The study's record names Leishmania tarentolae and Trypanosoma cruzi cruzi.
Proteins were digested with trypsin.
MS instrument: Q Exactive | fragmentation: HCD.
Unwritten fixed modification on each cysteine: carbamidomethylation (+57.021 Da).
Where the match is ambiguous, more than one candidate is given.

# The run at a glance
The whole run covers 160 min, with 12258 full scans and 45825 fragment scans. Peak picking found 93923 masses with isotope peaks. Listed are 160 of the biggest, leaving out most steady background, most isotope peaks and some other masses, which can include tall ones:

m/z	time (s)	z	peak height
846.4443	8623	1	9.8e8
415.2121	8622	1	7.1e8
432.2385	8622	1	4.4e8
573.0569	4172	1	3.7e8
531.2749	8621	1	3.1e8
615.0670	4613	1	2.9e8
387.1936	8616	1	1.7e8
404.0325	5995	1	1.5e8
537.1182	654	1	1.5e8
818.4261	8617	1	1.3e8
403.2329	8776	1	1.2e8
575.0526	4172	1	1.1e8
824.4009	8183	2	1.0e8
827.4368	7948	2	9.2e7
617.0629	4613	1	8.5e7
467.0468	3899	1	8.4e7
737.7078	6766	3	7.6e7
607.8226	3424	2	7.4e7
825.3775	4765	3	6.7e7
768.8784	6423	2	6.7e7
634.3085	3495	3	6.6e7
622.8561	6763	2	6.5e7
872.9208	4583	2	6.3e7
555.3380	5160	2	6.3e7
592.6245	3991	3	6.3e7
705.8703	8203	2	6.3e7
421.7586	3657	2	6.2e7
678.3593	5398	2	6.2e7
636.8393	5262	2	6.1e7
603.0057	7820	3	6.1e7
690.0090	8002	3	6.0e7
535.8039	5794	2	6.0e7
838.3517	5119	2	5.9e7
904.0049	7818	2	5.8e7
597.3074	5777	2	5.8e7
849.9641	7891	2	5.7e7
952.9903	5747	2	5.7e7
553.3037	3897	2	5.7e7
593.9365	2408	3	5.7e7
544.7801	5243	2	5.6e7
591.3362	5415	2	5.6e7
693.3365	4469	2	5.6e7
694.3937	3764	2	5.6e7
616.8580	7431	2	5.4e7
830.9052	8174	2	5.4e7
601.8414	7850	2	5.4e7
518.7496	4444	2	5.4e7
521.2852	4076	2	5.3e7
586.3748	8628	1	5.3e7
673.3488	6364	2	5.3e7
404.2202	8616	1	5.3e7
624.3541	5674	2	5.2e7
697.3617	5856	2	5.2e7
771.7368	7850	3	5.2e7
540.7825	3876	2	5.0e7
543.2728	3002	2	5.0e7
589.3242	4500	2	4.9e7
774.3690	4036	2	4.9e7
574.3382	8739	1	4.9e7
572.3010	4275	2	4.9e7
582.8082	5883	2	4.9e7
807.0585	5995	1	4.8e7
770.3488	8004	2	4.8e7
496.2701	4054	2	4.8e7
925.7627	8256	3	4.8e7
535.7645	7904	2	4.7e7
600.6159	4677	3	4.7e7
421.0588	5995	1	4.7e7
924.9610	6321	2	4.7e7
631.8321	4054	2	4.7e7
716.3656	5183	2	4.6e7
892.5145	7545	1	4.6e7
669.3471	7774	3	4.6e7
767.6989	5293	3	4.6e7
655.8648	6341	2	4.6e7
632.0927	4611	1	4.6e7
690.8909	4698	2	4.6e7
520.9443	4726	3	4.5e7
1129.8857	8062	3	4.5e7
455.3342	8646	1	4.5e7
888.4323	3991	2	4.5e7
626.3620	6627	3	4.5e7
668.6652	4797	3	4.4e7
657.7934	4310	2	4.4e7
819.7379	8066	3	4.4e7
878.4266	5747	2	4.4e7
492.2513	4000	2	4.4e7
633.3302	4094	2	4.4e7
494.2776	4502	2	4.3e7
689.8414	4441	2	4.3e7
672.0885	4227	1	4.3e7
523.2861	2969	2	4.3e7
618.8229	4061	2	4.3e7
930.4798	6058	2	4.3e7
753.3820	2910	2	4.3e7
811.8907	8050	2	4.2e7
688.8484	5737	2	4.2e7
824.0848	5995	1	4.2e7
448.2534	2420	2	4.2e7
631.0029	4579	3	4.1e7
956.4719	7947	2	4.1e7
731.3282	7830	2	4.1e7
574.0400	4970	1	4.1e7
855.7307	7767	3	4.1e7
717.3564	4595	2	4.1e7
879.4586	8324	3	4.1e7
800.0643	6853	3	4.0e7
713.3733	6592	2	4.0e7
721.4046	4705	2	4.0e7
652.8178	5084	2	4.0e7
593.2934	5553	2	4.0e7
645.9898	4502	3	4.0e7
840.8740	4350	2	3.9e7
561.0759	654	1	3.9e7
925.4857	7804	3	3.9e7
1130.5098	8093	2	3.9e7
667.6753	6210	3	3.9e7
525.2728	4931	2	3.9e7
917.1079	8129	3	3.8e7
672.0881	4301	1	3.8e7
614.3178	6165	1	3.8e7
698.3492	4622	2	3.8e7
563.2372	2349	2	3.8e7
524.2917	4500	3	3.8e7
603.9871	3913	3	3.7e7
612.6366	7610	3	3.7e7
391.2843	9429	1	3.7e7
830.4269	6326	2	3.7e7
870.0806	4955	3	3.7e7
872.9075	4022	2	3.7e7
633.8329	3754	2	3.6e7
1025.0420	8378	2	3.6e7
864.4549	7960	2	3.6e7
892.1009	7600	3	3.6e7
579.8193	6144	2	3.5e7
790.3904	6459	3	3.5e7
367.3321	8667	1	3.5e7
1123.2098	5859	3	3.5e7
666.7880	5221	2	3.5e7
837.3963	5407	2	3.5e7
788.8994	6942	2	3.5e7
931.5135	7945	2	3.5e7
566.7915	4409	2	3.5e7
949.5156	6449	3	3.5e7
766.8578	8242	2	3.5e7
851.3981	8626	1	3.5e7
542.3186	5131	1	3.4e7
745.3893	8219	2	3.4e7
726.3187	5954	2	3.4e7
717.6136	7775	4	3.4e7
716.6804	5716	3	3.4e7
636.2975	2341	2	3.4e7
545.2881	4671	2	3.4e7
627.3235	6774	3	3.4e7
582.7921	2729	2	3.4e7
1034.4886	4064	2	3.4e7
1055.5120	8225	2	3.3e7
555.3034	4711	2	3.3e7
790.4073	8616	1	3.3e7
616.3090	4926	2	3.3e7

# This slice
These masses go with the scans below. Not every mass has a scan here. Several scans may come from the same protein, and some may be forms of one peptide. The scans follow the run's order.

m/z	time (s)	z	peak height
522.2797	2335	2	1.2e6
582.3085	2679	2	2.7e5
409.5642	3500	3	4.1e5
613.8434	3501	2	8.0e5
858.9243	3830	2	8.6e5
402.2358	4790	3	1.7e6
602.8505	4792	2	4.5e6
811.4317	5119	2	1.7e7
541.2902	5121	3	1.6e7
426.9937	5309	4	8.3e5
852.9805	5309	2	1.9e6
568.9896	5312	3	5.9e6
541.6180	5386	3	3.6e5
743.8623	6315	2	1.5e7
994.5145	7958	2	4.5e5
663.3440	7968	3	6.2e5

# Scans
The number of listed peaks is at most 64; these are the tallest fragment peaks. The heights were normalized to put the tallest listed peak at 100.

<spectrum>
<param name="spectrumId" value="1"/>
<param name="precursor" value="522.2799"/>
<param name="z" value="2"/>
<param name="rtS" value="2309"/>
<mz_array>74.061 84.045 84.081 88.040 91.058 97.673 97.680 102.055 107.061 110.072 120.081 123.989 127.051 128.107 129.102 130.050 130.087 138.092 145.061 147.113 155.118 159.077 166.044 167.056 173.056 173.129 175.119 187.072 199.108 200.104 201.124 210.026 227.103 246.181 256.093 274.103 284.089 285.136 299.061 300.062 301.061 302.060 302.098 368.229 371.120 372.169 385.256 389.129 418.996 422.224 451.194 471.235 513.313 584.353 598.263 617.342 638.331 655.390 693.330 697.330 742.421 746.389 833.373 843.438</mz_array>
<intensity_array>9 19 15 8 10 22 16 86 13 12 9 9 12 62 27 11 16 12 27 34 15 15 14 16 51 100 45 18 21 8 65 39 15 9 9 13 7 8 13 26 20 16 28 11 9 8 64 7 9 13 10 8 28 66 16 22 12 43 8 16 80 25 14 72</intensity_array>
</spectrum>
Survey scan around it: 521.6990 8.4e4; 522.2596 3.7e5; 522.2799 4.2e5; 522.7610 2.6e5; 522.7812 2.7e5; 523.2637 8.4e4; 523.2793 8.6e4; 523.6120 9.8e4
What each peak is: 147.113 = y(1) +K | 246.181 = y(2) +V | 617.342 = y(5) +SHF | 746.389 = y(6) +E | 843.438 = y(7) +P | 422.224 = y(7)^2+ | 201.124 = b(2) +VT | 129.102 = y(1)-H2O | 130.087 = y(1)-NH3 | 173.129 = a(2) | 372.169 = SHF internal | 451.194 = PESH internal | 471.235 = SHFV internal | 598.263 = PESHF internal | 697.330 = PESHFV internal | 74.061 = imm. T | 84.045 = imm. E-H2O | 84.081 = imm. K-NH3 | 102.055 = imm. E | 110.072 = imm. H | 120.081 = imm. F
ID: VTPESHFVK - 0.95
From: Acyl carrier protein (LtaPh_2702800, A0A640KIZ3)
Probable co-eluting peptide: DGESAAQPLR, charge 2, m/z 522.26; its peaks: 173.056 = b(2) | 175.119 = y(1) | 302.098 = b(3) | 385.256 = y(3) | 389.129 = b(4) | 513.313 = y(4) | 584.353 = y(5) | 655.390 = y(6) | 742.421 = y(7)

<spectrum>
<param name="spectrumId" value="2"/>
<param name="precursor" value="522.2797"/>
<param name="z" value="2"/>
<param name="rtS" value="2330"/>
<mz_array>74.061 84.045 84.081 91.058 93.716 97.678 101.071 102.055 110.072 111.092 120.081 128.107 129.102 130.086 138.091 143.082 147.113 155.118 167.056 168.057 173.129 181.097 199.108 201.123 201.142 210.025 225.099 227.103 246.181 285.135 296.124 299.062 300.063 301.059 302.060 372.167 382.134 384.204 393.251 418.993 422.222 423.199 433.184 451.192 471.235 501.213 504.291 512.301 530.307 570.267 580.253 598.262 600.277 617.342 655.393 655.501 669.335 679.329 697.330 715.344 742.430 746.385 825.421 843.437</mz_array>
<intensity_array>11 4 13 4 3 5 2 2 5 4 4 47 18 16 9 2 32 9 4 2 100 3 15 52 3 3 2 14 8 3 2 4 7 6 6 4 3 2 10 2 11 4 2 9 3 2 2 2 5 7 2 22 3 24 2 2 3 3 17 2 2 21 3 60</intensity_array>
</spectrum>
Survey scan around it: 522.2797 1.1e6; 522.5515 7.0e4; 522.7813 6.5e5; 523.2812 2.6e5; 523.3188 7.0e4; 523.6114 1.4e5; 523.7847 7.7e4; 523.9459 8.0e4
The same precursor as scan 1 and at about the same time. Shared peaks include scan 1's b(2), y(1), y(2), y(5), y(6), y(7) and y(7)^2+.
What each peak is: 147.113 = y(1) +K | 246.181 = y(2) +V | 393.251 = y(3) +F | 530.307 = y(4) +H | 617.342 = y(5) +S | 746.385 = y(6) +E | 843.437 = y(7) +P | 422.222 = y(7)^2+ | 201.123 = b(2) +VT | 129.102 = y(1)-H2O | 130.086 = y(1)-NH3 | 512.301 = y(4)-H2O | 825.421 = y(7)-H2O | 173.129 = a(2) | 181.097 = TP-H2O internal | 199.108 = TP internal | 225.099 = SH internal | 227.103 = PE internal | 285.135 = HF internal | 372.167 = SHF internal | 384.204 = HFV internal | 451.192 = PESH internal | 471.235 = SHFV internal | 501.213 = ESHF internal | 598.262 = PESHF internal | 697.330 = PESHFV internal | 74.061 = imm. T | 84.045 = imm. E-H2O | 84.081 = imm. K-NH3 | 102.055 = imm. E | 110.072 = imm. H | 120.081 = imm. F
ID: VTPESHFVK - 0.99
From: Acyl carrier protein (LtaPh_2702800, A0A640KIZ3)

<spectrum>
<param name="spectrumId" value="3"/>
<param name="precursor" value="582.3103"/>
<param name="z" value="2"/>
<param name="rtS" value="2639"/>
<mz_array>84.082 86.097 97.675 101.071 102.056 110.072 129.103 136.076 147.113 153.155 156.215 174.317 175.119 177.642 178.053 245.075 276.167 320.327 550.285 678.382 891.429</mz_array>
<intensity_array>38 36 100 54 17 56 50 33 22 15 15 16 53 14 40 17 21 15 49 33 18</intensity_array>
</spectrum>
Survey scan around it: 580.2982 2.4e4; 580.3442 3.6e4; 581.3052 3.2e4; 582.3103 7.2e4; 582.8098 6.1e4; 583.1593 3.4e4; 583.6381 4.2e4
What each peak is: none
ID: unassigned

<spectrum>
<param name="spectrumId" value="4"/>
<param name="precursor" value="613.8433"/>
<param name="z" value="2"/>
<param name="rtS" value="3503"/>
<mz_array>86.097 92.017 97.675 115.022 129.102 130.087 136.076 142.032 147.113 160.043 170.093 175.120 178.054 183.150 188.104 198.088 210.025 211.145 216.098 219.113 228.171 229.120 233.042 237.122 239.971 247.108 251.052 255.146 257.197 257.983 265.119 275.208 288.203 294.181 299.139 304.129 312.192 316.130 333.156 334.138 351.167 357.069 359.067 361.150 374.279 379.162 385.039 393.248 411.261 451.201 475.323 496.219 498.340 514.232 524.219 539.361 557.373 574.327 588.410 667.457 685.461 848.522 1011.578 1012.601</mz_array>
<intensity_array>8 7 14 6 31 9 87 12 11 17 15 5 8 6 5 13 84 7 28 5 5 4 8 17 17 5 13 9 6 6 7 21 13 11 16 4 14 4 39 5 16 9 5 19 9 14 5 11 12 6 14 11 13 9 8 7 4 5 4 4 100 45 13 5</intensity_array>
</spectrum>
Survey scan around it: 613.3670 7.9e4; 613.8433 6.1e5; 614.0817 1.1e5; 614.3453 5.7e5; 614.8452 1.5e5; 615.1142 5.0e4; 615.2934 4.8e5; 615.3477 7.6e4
What each peak is: 147.113 = y(1) +K | 275.208 = y(2) +K | 374.279 = y(3) +V | 475.323 = y(4) +T | 588.410 = y(5) +I | 685.461 = y(6) +P | 848.522 = y(7) +Y | 1011.578 = y(8) +Y | 216.098 = b(3) +GGT | 379.162 = b(4) +Y | 129.102 = y(1)-H2O | 130.087 = y(1)-NH3 | 257.197 = y(2)-H2O | 667.457 = y(6)-H2O | 198.088 = b(3)-H2O | 361.150 = b(4)-H2O | 524.219 = b(5)-H2O | 188.104 = a(3) | 351.167 = a(4) | 183.150 = PI-CO internal | 211.145 = PI internal | 228.171 = VK internal | 237.122 = TY-CO internal | 247.108 = TY-H2O internal | 265.119 = TY internal | 294.181 = PIT-H2O internal | 312.192 = PIT internal | 411.261 = PITV internal | 86.097 = imm. L/I | 136.076 = imm. Y
ID: GGTYYPITVKK - 0.99
From: methylcrotonoyl-CoA carboxylase (C4B63_70g123, A0A2V2UX94, Trypanosoma cruzi)

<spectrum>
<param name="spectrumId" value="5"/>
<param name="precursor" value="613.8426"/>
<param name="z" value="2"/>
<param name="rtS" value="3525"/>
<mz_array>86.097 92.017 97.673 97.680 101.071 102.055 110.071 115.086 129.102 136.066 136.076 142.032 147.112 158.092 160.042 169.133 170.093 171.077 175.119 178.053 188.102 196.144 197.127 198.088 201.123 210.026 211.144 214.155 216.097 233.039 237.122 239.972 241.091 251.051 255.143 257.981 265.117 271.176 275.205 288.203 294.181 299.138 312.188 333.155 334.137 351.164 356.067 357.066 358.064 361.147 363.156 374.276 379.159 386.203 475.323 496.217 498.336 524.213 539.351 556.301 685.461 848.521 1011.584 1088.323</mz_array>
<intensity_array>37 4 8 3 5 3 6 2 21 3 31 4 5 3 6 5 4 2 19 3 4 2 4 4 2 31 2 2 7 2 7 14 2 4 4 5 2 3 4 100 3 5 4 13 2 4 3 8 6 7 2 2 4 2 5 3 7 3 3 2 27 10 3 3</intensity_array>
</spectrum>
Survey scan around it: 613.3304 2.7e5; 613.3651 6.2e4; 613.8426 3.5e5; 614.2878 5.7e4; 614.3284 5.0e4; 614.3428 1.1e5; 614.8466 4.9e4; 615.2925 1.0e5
The same precursor as scan 4 and at about the same time. Shared peaks include that scan's b(4), y(1), y(2), y(3), y(4), y(6), y(7) and y(8).
What each peak is: 147.112 = y(1) +K | 275.205 = y(2) +K | 374.276 = y(3) +V | 475.323 = y(4) +T | 685.461 = y(6) +PI | 848.521 = y(7) +Y | 1011.584 = y(8) +Y | 216.097 = b(3) +GGT | 379.159 = b(4) +Y | 129.102 = y(1)-H2O | 198.088 = b(3)-H2O | 361.147 = b(4)-H2O | 524.213 = b(5)-H2O | 188.102 = a(3) | 351.164 = a(4) | 294.181 = PIT-H2O internal | 312.188 = PIT internal | 539.351 = PITVK internal | 86.097 = imm. L/I | 136.076 = imm. Y
ID: GGTYYPITVKK - 0.99
From: methylcrotonoyl-CoA carboxylase (C4B63_70g123, A0A2V2UX94, Trypanosoma cruzi)

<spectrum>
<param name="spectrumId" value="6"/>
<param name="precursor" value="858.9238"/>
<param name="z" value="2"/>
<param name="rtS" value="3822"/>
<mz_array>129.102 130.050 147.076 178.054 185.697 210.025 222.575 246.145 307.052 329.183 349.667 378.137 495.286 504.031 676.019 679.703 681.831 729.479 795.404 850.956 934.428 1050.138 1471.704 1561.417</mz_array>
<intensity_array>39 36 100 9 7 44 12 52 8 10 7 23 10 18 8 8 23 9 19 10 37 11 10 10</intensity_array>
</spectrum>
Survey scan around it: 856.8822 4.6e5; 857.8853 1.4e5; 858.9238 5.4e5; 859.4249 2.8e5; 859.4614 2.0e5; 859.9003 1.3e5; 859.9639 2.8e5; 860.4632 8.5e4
What each peak is: 934.428 = y(8) | 1471.704 = b(13)
ID: KQAINIDTEEVDDAR - 0.60; else something else - 0.40
From: RNA helicase (C4B63_27g166, A0A2V2VCR6, Trypanosoma cruzi), if the peptide is right

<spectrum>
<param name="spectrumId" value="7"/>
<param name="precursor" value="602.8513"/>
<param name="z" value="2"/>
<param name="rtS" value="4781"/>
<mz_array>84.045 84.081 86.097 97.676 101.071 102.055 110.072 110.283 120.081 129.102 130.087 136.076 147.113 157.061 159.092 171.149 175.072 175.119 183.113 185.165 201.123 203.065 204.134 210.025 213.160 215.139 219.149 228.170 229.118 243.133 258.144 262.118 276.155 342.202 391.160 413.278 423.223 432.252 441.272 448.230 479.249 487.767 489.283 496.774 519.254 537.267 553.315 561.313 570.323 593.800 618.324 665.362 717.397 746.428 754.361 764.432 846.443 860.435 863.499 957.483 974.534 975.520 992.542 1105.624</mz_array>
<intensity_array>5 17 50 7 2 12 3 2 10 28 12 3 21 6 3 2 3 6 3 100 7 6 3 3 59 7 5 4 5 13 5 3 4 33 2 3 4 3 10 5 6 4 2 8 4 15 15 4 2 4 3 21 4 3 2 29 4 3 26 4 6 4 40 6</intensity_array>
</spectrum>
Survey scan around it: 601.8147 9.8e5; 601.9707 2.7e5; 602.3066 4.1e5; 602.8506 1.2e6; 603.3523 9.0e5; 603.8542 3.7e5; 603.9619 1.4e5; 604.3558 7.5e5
What each peak is: 147.113 = y(1) +K | 276.155 = y(2) +E | 423.223 = y(3) +F | 537.267 = y(4) +N | 665.362 = y(5) +K | 764.432 = y(6) +V | 863.499 = y(7) +V | 432.252 = y(7)^2+ | 992.542 = y(8) +E | 496.774 = y(8)^2+ | 1105.624 = y(9) +L | 553.315 = y(9)^2+ | 213.160 = b(2) +VL | 342.202 = b(3) +E | 441.272 = b(4) +V | 129.102 = y(1)-H2O | 130.087 = y(1)-NH3 | 258.144 = y(2)-H2O | 519.254 = y(4)-H2O | 974.534 = y(8)-H2O | 975.520 = y(8)-NH3 | 487.767 = y(8)-H2O^2+ | 185.165 = a(2) | 413.278 = a(4) | 201.123 = EV-CO internal | 215.139 = LE-CO internal | 228.170 = VK internal | 229.118 = EV internal | 243.133 = LE internal | 262.118 = NF internal | 391.160 = NFE internal | 489.283 = VKNF internal | 84.045 = imm. E-H2O | 84.081 = imm. K-NH3 | 86.097 = imm. L/I | 102.055 = imm. E | 120.081 = imm. F
ID: VLEVVKNFEK - 0.99
From: Acyl carrier protein (LtaPh_2702800, A0A640KIZ3)

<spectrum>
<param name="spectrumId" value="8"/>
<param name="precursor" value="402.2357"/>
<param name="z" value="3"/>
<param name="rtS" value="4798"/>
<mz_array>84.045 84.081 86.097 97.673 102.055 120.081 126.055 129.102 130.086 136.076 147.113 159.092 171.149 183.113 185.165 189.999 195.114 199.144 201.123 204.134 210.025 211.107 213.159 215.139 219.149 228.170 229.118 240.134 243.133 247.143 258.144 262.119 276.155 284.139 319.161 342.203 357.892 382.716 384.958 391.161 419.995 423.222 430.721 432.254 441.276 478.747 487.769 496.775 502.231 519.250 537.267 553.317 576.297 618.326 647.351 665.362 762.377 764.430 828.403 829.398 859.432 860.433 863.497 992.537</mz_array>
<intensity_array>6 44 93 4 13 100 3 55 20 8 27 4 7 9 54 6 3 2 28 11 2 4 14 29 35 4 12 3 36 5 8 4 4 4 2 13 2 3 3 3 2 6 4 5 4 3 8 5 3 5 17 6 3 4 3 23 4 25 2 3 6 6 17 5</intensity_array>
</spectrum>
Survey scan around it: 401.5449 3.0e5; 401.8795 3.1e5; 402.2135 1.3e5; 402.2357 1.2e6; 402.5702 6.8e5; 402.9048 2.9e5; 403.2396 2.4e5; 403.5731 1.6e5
The same neutral mass as scan 7, in a different charge state and at about the same time. Shared peaks include that scan's y(4), y(5), y(6), y(7), y(7)^2+, y(8), y(8)^2+ and y(9)^2+.
What each peak is: 147.113 = y(1) +K | 276.155 = y(2) +E | 423.222 = y(3) +F | 537.267 = y(4) +N | 665.362 = y(5) +K | 764.430 = y(6) +V | 382.716 = y(6)^2+ | 863.497 = y(7) +V | 432.254 = y(7)^2+ | 992.537 = y(8) +E | 496.775 = y(8)^2+ | 553.317 = y(9)^2+ +L | 213.159 = b(2) +VL | 342.203 = b(3) +E | 129.102 = y(1)-H2O | 130.086 = y(1)-NH3 | 258.144 = y(2)-H2O | 519.250 = y(4)-H2O | 647.351 = y(5)-H2O | 487.769 = y(8)-H2O^2+ | 185.165 = a(2) | 171.149 = VV-CO internal | 199.144 = VV internal | 201.123 = EV-CO internal | 211.107 = EV-H2O internal | 215.139 = LE-CO internal | 228.170 = VK internal | 229.118 = EV internal | 243.133 = LE internal | 262.119 = NF internal | 391.161 = NFE internal | 84.045 = imm. E-H2O | 84.081 = imm. K-NH3 | 86.097 = imm. L/I | 102.055 = imm. E | 120.081 = imm. F
ID: VLEVVKNFEK - 0.99
From: Acyl carrier protein (LtaPh_2702800, A0A640KIZ3)
Probable co-eluting peptide: FVPPWEKDGK, charge 3, m/z 401.55; its peaks: 204.134 = y(2) | 247.143 = b(2) | 319.161 = y(3) | 576.297 = y(5) | 762.377 = y(6) | 859.432 = y(7)

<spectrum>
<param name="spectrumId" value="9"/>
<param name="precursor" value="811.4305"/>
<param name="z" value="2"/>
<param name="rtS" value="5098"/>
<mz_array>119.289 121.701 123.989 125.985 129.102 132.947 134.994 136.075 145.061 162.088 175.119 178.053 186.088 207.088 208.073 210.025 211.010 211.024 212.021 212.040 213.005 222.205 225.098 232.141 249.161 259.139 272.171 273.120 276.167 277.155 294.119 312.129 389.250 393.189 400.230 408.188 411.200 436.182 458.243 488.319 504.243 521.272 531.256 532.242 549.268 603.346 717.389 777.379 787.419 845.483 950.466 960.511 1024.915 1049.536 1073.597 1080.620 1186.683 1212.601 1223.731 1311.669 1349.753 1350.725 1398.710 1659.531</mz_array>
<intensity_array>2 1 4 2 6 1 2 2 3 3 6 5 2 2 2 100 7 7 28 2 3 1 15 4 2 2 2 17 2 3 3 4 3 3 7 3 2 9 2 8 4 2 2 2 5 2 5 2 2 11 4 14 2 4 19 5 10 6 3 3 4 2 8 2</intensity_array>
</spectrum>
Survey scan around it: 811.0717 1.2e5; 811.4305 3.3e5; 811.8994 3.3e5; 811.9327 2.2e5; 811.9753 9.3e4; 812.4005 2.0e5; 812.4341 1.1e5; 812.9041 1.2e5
What each peak is: 175.119 = y(1) +R | 276.167 = y(2) +T | 389.250 = y(3) +L | 488.319 = y(4) +V | 603.346 = y(5) +D | 717.389 = y(6) +N | 845.483 = y(7) +K | 960.511 = y(8) +D | 1073.597 = y(9) +L | 1186.683 = y(10) +L | 1349.753 = y(11) +Y | 145.061 = b(2) +SG | 273.120 = b(3) +Q | 436.182 = b(4) +Y | 549.268 = b(5) +L | 777.379 = b(7) +LD | 259.139 = y(2)-NH3 | 531.256 = b(5)-H2O | 532.242 = b(5)-NH3 | 408.188 = a(4) | 521.272 = a(5) | 136.075 = imm. Y
ID: SGQYLLDKNDVLTR - 0.99
From: Acyl carrier protein (LtaPh_2702800, A0A640KIZ3)
Probable co-eluting peptide: SHSVYVYNVNLDGR, charge 2, m/z 811.90; its peaks: 225.098 = b(2) | 232.141 = y(2) | 312.129 = b(3) | 411.200 = b(4) | 950.466 = y(8) | 1049.536 = y(9) | 1212.601 = y(10) | 1311.669 = y(11) | 1398.710 = y(12)

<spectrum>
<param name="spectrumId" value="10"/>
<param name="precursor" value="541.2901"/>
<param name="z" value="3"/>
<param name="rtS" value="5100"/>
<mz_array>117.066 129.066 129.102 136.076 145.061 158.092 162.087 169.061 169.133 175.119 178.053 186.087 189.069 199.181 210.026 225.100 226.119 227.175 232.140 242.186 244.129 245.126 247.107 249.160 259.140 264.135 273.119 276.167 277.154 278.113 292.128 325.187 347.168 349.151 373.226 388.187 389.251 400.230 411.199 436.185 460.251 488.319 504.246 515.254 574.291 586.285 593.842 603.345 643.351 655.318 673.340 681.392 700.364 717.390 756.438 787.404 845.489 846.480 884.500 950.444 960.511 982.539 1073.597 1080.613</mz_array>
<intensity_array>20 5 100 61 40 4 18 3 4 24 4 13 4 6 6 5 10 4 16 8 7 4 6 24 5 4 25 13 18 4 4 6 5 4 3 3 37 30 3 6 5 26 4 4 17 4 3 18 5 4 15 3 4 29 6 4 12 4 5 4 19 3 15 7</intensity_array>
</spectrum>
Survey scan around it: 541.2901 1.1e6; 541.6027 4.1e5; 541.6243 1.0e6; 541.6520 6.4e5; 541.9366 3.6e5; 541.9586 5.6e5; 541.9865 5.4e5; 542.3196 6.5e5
The same neutral mass as scan 9, in a different charge state and at about the same time. The peaks in common include that scan's y(2), y(3), y(4), y(5), y(6), y(7), y(8) and y(9).
What each peak is: 175.119 = y(1) +R | 276.167 = y(2) +T | 389.251 = y(3) +L | 488.319 = y(4) +V | 603.345 = y(5) +D | 717.390 = y(6) +N | 845.489 = y(7) +K | 960.511 = y(8) +D | 1073.597 = y(9) +L | 593.842 = y(10)^2+ +L | 145.061 = b(2) +SG | 273.119 = b(3) +Q | 436.185 = b(4) +Y | 158.092 = y(1)-NH3 | 259.140 = y(2)-NH3 | 700.364 = y(6)-NH3 | 117.066 = a(2) | 245.126 = a(3) | 186.087 = GQ internal | 199.181 = LL-CO internal | 227.175 = LL internal | 244.129 = DK internal | 249.160 = YL-CO internal | 264.135 = QY-CO internal | 277.154 = YL internal | 292.128 = QY internal | 349.151 = GQY internal | 136.076 = imm. Y
ID: SGQYLLDKNDVLTR - 0.99
From: Acyl carrier protein (LtaPh_2702800, A0A640KIZ3)
Probable co-eluting peptide: LKMGLPVQLKDPQR, charge 3, m/z 541.65; its peaks: 242.186 = b(2) | 373.226 = b(3) | 400.230 = y(3) | 515.254 = y(4) | 643.351 = y(5) | 756.438 = y(6) | 884.500 = y(7) | 1080.613 = y(9)

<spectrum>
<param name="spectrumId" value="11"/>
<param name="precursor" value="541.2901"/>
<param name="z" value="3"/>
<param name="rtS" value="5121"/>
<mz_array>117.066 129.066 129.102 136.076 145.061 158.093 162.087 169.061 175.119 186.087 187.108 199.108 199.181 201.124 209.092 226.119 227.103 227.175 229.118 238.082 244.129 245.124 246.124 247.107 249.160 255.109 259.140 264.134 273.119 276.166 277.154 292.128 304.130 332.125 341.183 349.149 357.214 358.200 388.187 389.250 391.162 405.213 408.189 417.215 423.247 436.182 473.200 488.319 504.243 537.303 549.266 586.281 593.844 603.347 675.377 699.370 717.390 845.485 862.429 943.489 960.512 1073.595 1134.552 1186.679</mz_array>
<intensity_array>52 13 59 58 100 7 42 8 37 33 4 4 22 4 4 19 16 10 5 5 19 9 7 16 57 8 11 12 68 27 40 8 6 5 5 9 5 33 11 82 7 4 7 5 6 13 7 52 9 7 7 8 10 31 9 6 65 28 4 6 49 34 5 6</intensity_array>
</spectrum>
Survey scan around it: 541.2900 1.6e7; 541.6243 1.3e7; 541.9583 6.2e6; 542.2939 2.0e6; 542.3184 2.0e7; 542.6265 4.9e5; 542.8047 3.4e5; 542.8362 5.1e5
The same precursor as scan 10 and at about the same time. Shared peaks include that scan's y(3), y(4), y(5), y(6), y(7), y(8), y(9) and y(10)^2+.
What each peak is: 175.119 = y(1) +R | 276.166 = y(2) +T | 389.250 = y(3) +L | 488.319 = y(4) +V | 603.347 = y(5) +D | 717.390 = y(6) +N | 845.485 = y(7) +K | 423.247 = y(7)^2+ | 960.512 = y(8) +D | 1073.595 = y(9) +L | 537.303 = y(9)^2+ | 1186.679 = y(10) +L | 593.844 = y(10)^2+ | 675.377 = y(11)^2+ +Y | 145.061 = b(2) +SG | 273.119 = b(3) +Q | 436.182 = b(4) +Y | 549.266 = b(5) +L | 1134.552 = b(10) | 158.093 = y(1)-NH3 | 259.140 = y(2)-NH3 | 943.489 = y(8)-NH3 | 255.109 = b(3)-H2O | 117.066 = a(2) | 245.124 = a(3) | 408.189 = a(4) | 186.087 = GQ internal | 199.181 = LL-CO internal | 201.124 = LD-CO internal | 227.175 = LL internal | 229.118 = LD internal | 244.129 = DK internal | 249.160 = YL-CO internal | 264.134 = QY-CO internal | 277.154 = YL internal | 292.128 = QY internal | 349.149 = GQY internal | 357.214 = LDK internal | 405.213 = QYL internal | 473.200 = DKND internal | 136.076 = imm. Y
ID: SGQYLLDKNDVLTR - 0.99
From: Acyl carrier protein (LtaPh_2702800, A0A640KIZ3)

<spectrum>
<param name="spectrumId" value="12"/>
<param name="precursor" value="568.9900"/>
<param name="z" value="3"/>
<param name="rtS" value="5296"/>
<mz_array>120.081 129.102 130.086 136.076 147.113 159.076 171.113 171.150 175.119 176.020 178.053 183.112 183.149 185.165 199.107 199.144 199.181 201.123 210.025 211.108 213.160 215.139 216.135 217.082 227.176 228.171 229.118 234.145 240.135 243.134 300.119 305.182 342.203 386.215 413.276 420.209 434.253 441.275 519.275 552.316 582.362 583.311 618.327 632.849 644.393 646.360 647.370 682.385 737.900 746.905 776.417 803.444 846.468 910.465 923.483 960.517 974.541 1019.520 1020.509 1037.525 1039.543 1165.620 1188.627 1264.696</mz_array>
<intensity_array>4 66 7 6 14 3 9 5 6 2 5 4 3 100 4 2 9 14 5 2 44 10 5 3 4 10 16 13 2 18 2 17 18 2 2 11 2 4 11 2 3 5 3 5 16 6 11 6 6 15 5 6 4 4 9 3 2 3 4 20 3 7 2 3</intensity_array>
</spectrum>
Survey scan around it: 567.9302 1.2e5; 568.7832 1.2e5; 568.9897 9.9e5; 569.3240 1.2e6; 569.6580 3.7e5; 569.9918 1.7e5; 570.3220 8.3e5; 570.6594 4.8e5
Against scan 7, this peptide measures about 500.26 Da heavier. The peaks in common include scan 7's b(2), b(3), b(4) and y(1). Moved by the same mass: scan 7's y(2) to 776.417 (y(7) here), y(3) to 923.483 (y(8) here), y(4) to 1037.525 (y(9) here), y(5) to 1165.620 (y(10) here), y(6) to 1264.696 (y(11) here).
What each peak is: 147.113 = y(1) +K | 234.145 = y(2) +S | 305.182 = y(3) +A | 420.209 = y(4) +D | 519.275 = y(5) +V | 647.370 = y(6) +K | 776.417 = y(7) +E | 923.483 = y(8) +F | 1037.525 = y(9) +N | 1165.620 = y(10) +K | 583.311 = y(10)^2+ | 1264.696 = y(11) +V | 632.849 = y(11)^2+ | 682.385 = y(12)^2+ +V | 746.905 = y(13)^2+ +E | 803.444 = y(14)^2+ +L | 213.160 = b(2) +VL | 342.203 = b(3) +E | 441.275 = b(4) +V | 129.102 = y(1)-H2O | 130.086 = y(1)-NH3 | 216.135 = y(2)-H2O | 1019.520 = y(9)-H2O | 1020.509 = y(9)-NH3 | 737.900 = y(13)-H2O^2+ | 185.165 = a(2) | 413.276 = a(4) | 159.076 = AS internal | 171.150 = VV-CO internal | 199.144 = VV internal | 201.123 = EV-CO internal | 211.108 = EV-H2O internal | 215.139 = LE-CO internal | 228.171 = VK internal | 229.118 = EV internal | 243.134 = LE internal | 120.081 = imm. F
ID: VLEVVKNFEKVDASK - 0.99
From: Acyl carrier protein (LtaPh_2702800, A0A640KIZ3)

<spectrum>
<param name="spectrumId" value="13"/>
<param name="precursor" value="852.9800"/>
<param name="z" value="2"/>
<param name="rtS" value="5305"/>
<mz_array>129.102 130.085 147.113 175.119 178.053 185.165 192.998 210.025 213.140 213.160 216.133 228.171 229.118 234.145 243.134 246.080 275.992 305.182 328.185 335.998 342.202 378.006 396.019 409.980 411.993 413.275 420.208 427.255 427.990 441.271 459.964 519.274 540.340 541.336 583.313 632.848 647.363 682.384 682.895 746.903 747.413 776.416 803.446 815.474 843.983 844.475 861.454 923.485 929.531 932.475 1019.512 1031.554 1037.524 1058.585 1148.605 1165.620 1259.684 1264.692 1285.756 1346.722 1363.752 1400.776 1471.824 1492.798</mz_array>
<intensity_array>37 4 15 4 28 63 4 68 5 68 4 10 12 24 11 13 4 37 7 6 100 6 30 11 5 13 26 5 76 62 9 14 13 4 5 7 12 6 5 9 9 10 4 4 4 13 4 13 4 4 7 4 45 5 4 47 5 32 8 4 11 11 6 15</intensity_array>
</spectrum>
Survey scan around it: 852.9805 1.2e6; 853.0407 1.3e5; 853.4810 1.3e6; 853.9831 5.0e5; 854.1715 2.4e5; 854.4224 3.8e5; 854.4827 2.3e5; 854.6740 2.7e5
Same neutral mass as scan 12, in a different charge state and at about the same time. Recurring here: scan 12's y(9), y(10), y(10)^2+, y(11), y(11)^2+, y(12)^2+, y(13)^2+ and y(14)^2+.
What each peak is: 147.113 = y(1) +K | 234.145 = y(2) +S | 305.182 = y(3) +A | 420.208 = y(4) +D | 519.274 = y(5) +V | 776.416 = y(7) +EK | 923.485 = y(8) +F | 1037.524 = y(9) +N | 1165.620 = y(10) +K | 583.313 = y(10)^2+ | 1264.692 = y(11) +V | 632.848 = y(11)^2+ | 1363.752 = y(12) +V | 682.384 = y(12)^2+ | 1492.798 = y(13) +E | 746.903 = y(13)^2+ | 803.446 = y(14)^2+ +L | 213.160 = b(2) +VL | 342.202 = b(3) +E | 441.271 = b(4) +V | 540.340 = b(5) +V | 1058.585 = b(9) | 1285.756 = b(11) +KV | 1400.776 = b(12) +D | 1471.824 = b(13) +A | 129.102 = y(1)-H2O | 130.085 = y(1)-NH3 | 216.133 = y(2)-H2O | 1019.512 = y(9)-H2O | 1346.722 = y(12)-NH3 | 185.165 = a(2) | 413.275 = a(4) | 228.171 = VK internal | 229.118 = EV internal | 243.134 = LE internal | 328.185 = EVV internal
ID: VLEVVKNFEKVDASK - 0.99
From: Acyl carrier protein (LtaPh_2702800, A0A640KIZ3)

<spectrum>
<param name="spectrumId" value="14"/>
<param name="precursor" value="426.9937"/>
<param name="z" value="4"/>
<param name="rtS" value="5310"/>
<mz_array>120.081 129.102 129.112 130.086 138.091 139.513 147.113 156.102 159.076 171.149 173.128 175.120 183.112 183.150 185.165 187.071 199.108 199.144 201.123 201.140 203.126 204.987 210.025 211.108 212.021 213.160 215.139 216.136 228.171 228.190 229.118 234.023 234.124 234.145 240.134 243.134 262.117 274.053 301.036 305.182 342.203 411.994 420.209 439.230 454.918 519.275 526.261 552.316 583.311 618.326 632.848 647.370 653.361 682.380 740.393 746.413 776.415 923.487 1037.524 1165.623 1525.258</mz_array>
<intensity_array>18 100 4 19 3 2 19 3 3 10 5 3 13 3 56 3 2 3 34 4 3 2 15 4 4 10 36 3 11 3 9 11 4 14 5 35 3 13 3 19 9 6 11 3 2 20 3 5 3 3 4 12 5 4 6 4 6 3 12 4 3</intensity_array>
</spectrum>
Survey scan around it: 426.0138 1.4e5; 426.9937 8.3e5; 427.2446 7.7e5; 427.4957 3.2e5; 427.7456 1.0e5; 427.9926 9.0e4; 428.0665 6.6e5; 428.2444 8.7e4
Same neutral mass as scan 13, in a different charge state and at about the same time. Recurring here: that scan's y(5), y(7), y(8), y(9), y(10), y(10)^2+, y(11)^2+ and y(12)^2+.
What each peak is: 147.113 = y(1) +K | 234.145 = y(2) +S | 305.182 = y(3) +A | 420.209 = y(4) +D | 519.275 = y(5) +V | 647.370 = y(6) +K | 776.415 = y(7) +E | 923.487 = y(8) +F | 1037.524 = y(9) +N | 1165.623 = y(10) +K | 583.311 = y(10)^2+ | 632.848 = y(11)^2+ +V | 682.380 = y(12)^2+ +V | 213.160 = b(2) +VL | 342.203 = b(3) +E | 129.102 = y(1)-H2O | 130.086 = y(1)-NH3 | 216.136 = y(2)-H2O | 185.165 = a(2) | 120.081 = imm. F
ID: VLEVVKNFEKVDASK - 0.99
From: Acyl carrier protein (LtaPh_2702800, A0A640KIZ3)

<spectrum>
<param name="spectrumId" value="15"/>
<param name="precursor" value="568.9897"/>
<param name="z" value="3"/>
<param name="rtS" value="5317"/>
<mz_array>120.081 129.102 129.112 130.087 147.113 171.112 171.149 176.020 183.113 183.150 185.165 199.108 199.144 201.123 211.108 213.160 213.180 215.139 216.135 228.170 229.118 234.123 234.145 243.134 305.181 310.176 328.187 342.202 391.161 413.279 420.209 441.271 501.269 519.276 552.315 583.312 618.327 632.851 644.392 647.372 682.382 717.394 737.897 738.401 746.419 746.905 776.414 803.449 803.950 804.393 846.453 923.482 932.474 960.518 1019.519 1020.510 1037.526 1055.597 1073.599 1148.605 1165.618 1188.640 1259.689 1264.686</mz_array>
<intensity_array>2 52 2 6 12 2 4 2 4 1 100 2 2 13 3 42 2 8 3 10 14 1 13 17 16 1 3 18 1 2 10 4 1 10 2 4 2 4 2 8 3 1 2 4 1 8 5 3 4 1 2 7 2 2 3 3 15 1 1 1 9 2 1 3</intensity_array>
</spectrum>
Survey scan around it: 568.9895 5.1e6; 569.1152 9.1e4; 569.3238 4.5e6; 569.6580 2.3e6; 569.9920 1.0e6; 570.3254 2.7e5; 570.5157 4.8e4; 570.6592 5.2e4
Same precursor as scan 12 and at about the same time. Recurring here: scan 12's y(9), y(10), y(10)^2+, y(11), y(11)^2+, y(12)^2+, y(13)^2+ and y(14)^2+.
What each peak is: 147.113 = y(1) +K | 234.145 = y(2) +S | 305.181 = y(3) +A | 420.209 = y(4) +D | 519.276 = y(5) +V | 647.372 = y(6) +K | 776.414 = y(7) +E | 923.482 = y(8) +F | 1037.526 = y(9) +N | 1165.618 = y(10) +K | 583.312 = y(10)^2+ | 1264.686 = y(11) +V | 632.851 = y(11)^2+ | 682.382 = y(12)^2+ +V | 746.905 = y(13)^2+ +E | 803.449 = y(14)^2+ +L | 213.160 = b(2) +VL | 342.202 = b(3) +E | 441.271 = b(4) +V | 129.102 = y(1)-H2O | 130.087 = y(1)-NH3 | 216.135 = y(2)-H2O | 501.269 = y(5)-H2O | 1019.519 = y(9)-H2O | 737.897 = y(13)-H2O^2+ | 185.165 = a(2) | 413.279 = a(4) | 171.149 = VV-CO internal | 199.144 = VV internal | 201.123 = EV-CO internal | 211.108 = EV-H2O internal | 215.139 = LE-CO internal | 228.170 = VK internal | 229.118 = EV internal | 243.134 = LE internal | 310.176 = EVV-H2O internal | 328.187 = EVV internal | 391.161 = NFE internal | 120.081 = imm. F | 738.401 = y(13)-H2O^2+ M+1 | 803.950 = y(14)^2+ M+1
ID: VLEVVKNFEKVDASK - 0.99
From: Acyl carrier protein (LtaPh_2702800, A0A640KIZ3)

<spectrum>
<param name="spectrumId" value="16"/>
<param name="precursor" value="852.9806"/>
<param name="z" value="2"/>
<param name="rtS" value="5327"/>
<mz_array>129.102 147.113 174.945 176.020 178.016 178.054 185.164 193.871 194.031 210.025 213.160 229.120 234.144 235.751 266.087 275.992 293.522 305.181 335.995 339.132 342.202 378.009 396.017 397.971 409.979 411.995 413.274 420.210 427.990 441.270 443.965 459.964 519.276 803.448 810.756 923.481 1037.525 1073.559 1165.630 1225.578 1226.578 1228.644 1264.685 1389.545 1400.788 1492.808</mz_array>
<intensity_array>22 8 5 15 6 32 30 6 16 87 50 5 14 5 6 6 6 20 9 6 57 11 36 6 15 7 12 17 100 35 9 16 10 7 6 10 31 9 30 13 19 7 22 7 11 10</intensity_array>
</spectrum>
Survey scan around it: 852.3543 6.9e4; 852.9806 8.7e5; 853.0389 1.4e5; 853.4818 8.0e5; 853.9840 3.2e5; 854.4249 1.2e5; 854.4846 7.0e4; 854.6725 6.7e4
Same neutral mass as scan 15, in a different charge state and at about the same time. The peaks in common include scan 15's y(3), y(4), y(5), y(8), y(9), y(10), y(11) and y(14)^2+.
What each peak is: 147.113 = y(1) +K | 234.144 = y(2) +S | 305.181 = y(3) +A | 420.210 = y(4) +D | 519.276 = y(5) +V | 923.481 = y(8) +FEK | 1037.525 = y(9) +N | 1165.630 = y(10) +K | 1264.685 = y(11) +V | 1492.808 = y(13) +EV | 803.448 = y(14)^2+ +L | 213.160 = b(2) +VL | 342.202 = b(3) +E | 441.270 = b(4) +V | 1400.788 = b(12) | 129.102 = y(1)-H2O | 185.164 = a(2) | 413.274 = a(4) | 229.120 = EV internal
ID: VLEVVKNFEKVDASK - 0.99
From: Acyl carrier protein (LtaPh_2702800, A0A640KIZ3)

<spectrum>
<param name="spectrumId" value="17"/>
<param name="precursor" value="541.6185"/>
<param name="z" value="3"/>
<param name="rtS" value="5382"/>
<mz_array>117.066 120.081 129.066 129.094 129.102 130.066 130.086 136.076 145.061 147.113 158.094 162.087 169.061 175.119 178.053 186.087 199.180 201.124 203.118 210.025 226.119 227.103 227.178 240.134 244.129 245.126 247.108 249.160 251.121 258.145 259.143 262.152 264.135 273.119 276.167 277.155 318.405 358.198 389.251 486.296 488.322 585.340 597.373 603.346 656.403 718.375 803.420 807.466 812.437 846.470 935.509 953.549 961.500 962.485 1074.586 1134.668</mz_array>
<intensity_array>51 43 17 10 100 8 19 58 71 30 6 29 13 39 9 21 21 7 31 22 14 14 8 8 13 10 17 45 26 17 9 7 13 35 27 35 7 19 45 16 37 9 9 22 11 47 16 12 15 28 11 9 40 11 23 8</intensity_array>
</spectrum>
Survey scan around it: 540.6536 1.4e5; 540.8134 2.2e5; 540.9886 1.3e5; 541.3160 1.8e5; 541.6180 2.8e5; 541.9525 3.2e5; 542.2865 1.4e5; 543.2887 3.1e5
Against scan 10, this peptide measures about 0.99 Da heavier. Recurring here: scan 10's b(2), b(3), y(1), y(2), y(3), y(4) and y(5). Moved by the same mass: scan 10's y(6) to 718.375, y(7) to 846.470, y(8) to 961.500, y(9) to 1074.586.
What each peak is: 175.119 = y(1) +R | 276.167 = y(2) +T | 389.251 = y(3) +L | 488.322 = y(4) +V | 603.346 = y(5) +D | 718.375 = y(6) +N(deam) | 846.470 = y(7) +K | 961.500 = y(8) +D | 1074.586 = y(9) +L | 145.061 = b(2) +SG | 273.119 = b(3) +Q | 158.094 = y(1)-NH3 | 259.143 = y(2)-NH3 | 585.340 = y(5)-H2O | 117.066 = a(2) | 245.126 = a(3) | 186.087 = GQ internal | 199.180 = LL-CO internal | 227.178 = LL internal | 244.129 = DK internal | 249.160 = YL-CO internal | 277.155 = YL internal | 136.076 = imm. Y
ID: SGQYLLDKN(deam)DVLTR - 0.99
From: Acyl carrier protein (LtaPh_2702800, A0A640KIZ3)

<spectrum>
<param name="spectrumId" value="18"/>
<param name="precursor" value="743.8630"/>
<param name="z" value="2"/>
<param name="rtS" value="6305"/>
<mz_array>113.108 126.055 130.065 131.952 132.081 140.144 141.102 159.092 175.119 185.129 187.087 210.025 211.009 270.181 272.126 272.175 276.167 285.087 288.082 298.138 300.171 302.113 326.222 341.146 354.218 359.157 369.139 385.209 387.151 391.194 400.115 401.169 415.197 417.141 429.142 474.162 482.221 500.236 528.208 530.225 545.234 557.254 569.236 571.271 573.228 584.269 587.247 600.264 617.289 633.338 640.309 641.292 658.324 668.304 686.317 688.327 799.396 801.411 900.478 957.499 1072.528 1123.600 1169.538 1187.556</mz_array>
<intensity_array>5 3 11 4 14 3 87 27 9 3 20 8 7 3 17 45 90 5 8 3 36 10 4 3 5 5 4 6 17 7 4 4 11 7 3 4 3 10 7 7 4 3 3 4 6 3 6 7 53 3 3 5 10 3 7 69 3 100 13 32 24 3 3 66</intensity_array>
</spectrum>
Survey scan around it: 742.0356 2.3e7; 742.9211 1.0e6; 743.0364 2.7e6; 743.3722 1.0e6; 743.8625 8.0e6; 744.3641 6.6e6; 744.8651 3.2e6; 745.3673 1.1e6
What each peak is: 175.119 = y(1) +R | 276.167 = y(2) +T | 391.194 = y(3) +D | 617.289 = y(5) +PE | 688.327 = y(6) +A | 801.411 = y(7) +I | 900.478 = y(8) +V | 957.499 = y(9) +G | 1072.528 = y(10) +D | 1187.556 = y(11) +D | 300.171 = b(2) +LW | 415.197 = b(3) +D | 530.225 = b(4) +D | 587.247 = b(5) +G | 686.317 = b(6) +V | 799.396 = b(7) +I | 600.264 = y(5)-NH3 | 1169.538 = y(11)-H2O | 569.236 = b(5)-H2O | 668.304 = b(6)-H2O | 272.175 = a(2) | 658.324 = a(6) | 185.129 = IA internal | 270.181 = GVI internal | 272.126 = DGV internal | 288.082 = DDG internal | 298.138 = APE internal | 302.113 = WD internal | 385.209 = DGVI internal | 387.151 = DDGV internal | 417.141 = WDD internal | 474.162 = WDDG internal | 159.092 = imm. W
ID: LWDDGVIAPEDTR - 0.99
From: methylcrotonoyl-CoA carboxylase (C4B63_70g123, A0A2V2UX94, Trypanosoma cruzi)

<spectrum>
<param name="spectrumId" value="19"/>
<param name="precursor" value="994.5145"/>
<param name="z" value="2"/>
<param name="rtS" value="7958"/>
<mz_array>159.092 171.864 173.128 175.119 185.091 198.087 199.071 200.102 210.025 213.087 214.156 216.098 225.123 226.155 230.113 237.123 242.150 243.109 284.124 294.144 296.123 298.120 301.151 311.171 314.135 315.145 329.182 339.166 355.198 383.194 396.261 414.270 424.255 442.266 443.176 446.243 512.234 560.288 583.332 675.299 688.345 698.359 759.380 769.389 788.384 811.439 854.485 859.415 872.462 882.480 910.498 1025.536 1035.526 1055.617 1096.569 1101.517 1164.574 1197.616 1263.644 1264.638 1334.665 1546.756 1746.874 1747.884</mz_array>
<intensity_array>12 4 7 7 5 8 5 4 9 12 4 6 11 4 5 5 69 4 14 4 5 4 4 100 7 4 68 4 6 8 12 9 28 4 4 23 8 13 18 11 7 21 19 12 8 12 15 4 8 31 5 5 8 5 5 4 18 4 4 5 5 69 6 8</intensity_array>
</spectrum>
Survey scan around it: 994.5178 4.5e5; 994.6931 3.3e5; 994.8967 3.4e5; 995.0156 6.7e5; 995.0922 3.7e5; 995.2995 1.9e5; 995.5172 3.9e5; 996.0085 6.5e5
What each peak is: 446.243 = y(4) | 560.288 = y(5) +N | 688.345 = y(6) +Q | 759.380 = y(7) +A | 872.462 = y(8) +I | 1035.526 = y(9) +Y | 1164.574 = y(10) +E | 1263.644 = y(11) +V | 1334.665 = y(12) +A | 1546.756 = y(14) +PD | 1746.874 = y(16) +SI | 242.150 = b(2) +IQ | 329.182 = b(3) +S | 442.266 = b(4) +I | 225.123 = b(2)-NH3 | 311.171 = b(3)-H2O | 424.255 = b(4)-H2O | 214.156 = a(2) | 414.270 = a(4) | 185.091 = PD-CO internal | 198.087 = QS-H2O internal | 200.102 = AQ internal | 213.087 = PD internal | 216.098 = QS internal | 243.109 = QN internal | 284.124 = PDA internal | 383.194 = PDAV internal | 512.234 = PDAVE internal | 675.299 = PDAVEY internal | 1264.638 = y(11) M+1 | 1747.884 = y(16) M+1
ID: IQSIPDAVEYIAQNPMAK - 0.99
From: Acyl carrier protein (LtaPh_2702800, A0A640KIZ3)

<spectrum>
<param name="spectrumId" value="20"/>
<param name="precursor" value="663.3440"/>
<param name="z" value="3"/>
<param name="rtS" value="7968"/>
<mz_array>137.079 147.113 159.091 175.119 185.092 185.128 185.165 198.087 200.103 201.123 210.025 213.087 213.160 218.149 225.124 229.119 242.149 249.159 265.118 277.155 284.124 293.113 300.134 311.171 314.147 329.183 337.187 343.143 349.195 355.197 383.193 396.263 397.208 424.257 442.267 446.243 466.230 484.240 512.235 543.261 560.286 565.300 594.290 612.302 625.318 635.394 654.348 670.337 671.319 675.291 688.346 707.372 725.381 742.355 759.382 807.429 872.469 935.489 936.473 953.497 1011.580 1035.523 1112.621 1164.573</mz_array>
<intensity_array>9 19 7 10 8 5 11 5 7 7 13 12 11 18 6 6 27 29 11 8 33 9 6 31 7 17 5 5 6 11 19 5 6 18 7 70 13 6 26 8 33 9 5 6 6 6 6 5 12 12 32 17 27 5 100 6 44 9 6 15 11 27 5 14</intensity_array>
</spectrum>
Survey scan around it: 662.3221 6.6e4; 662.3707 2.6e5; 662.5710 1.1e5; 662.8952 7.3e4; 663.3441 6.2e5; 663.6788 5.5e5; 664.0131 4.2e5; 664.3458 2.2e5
Same neutral mass as scan 19, in a different charge state and at about the same time. Recurring here: scan 19's b(4), y(4), y(5), y(6), y(7), y(8), y(9) and y(10).
What each peak is: 147.113 = y(1) +K | 218.149 = y(2) +A | 349.195 = y(3) +M | 446.243 = y(4) +P | 560.286 = y(5) +N | 688.346 = y(6) +Q | 759.382 = y(7) +A | 872.469 = y(8) +I | 1035.523 = y(9) +Y | 1164.573 = y(10) +E | 242.149 = b(2) +IQ | 329.183 = b(3) +S | 442.267 = b(4) +I | 654.348 = b(6) +PD | 725.381 = b(7) +A | 953.497 = b(9) +VE | 201.123 = y(2)-NH3 | 543.261 = y(5)-NH3 | 671.319 = y(6)-NH3 | 742.355 = y(7)-NH3 | 225.124 = b(2)-NH3 | 311.171 = b(3)-H2O | 424.257 = b(4)-H2O | 707.372 = b(7)-H2O | 807.429 = b(8)-NH3 | 935.489 = b(9)-H2O | 936.473 = b(9)-NH3 | 185.092 = PD-CO internal | 185.128 = IA internal | 200.103 = AQ internal | 213.087 = PD internal | 229.119 = VE internal | 249.159 = YI-CO internal | 265.118 = EY-CO internal | 277.155 = YI internal | 284.124 = PDA internal | 293.113 = EY internal | 314.147 = AQN internal | 343.143 = NPM internal | 383.193 = PDAV internal | 397.208 = IPDA internal | 512.235 = PDAVE internal
ID: IQSIPDAVEYIAQNPMAK - 0.99
From: Acyl carrier protein (LtaPh_2702800, A0A640KIZ3)

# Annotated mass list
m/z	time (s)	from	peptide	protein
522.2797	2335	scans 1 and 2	VTPESHFVK	Acyl carrier protein (A0A640KIZ3)
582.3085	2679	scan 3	unlabelled	-
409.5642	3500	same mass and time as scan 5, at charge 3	GGTYYPITVKK	methylcrotonoyl-CoA carboxylase (A0A2V2UX94)
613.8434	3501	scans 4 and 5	GGTYYPITVKK	methylcrotonoyl-CoA carboxylase (A0A2V2UX94)
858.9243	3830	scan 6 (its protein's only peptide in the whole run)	KQAINIDTEEVDDAR (uncertain)	RNA helicase (A0A2V2VCR6), if the peptide is right (rests on one peptide)
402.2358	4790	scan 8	VLEVVKNFEK	Acyl carrier protein (A0A640KIZ3)
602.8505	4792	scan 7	VLEVVKNFEK	Acyl carrier protein (A0A640KIZ3)
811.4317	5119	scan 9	SGQYLLDKNDVLTR	Acyl carrier protein (A0A640KIZ3)
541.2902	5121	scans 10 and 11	SGQYLLDKNDVLTR	Acyl carrier protein (A0A640KIZ3)
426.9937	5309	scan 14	VLEVVKNFEKVDASK	Acyl carrier protein (A0A640KIZ3)
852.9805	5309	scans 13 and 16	VLEVVKNFEKVDASK	Acyl carrier protein (A0A640KIZ3)
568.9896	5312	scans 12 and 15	VLEVVKNFEKVDASK	Acyl carrier protein (A0A640KIZ3)
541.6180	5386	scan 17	SGQYLLDKN(deam)DVLTR	Acyl carrier protein (A0A640KIZ3)
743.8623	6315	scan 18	LWDDGVIAPEDTR	methylcrotonoyl-CoA carboxylase (A0A2V2UX94)
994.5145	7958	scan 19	IQSIPDAVEYIAQNPMAK	Acyl carrier protein (A0A640KIZ3)
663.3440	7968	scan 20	IQSIPDAVEYIAQNPMAK	Acyl carrier protein (A0A640KIZ3)

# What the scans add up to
- Scans 1, 2, 7, 8, 9, 10, 11, 12, 13, 14, 15, 16, 17, 19 and 20: 5 peptides of Acyl carrier protein (LtaPh_2702800, A0A640KIZ3). These scans cover residues 64-101 and 133-150 of its 150 residues.
- Scans 4, 5 and 18: 2 peptides of methylcrotonoyl-CoA carboxylase (C4B63_70g123, A0A2V2UX94, Trypanosoma cruzi). These scans cover residues 199-209 and 579-591 of its 616 residues.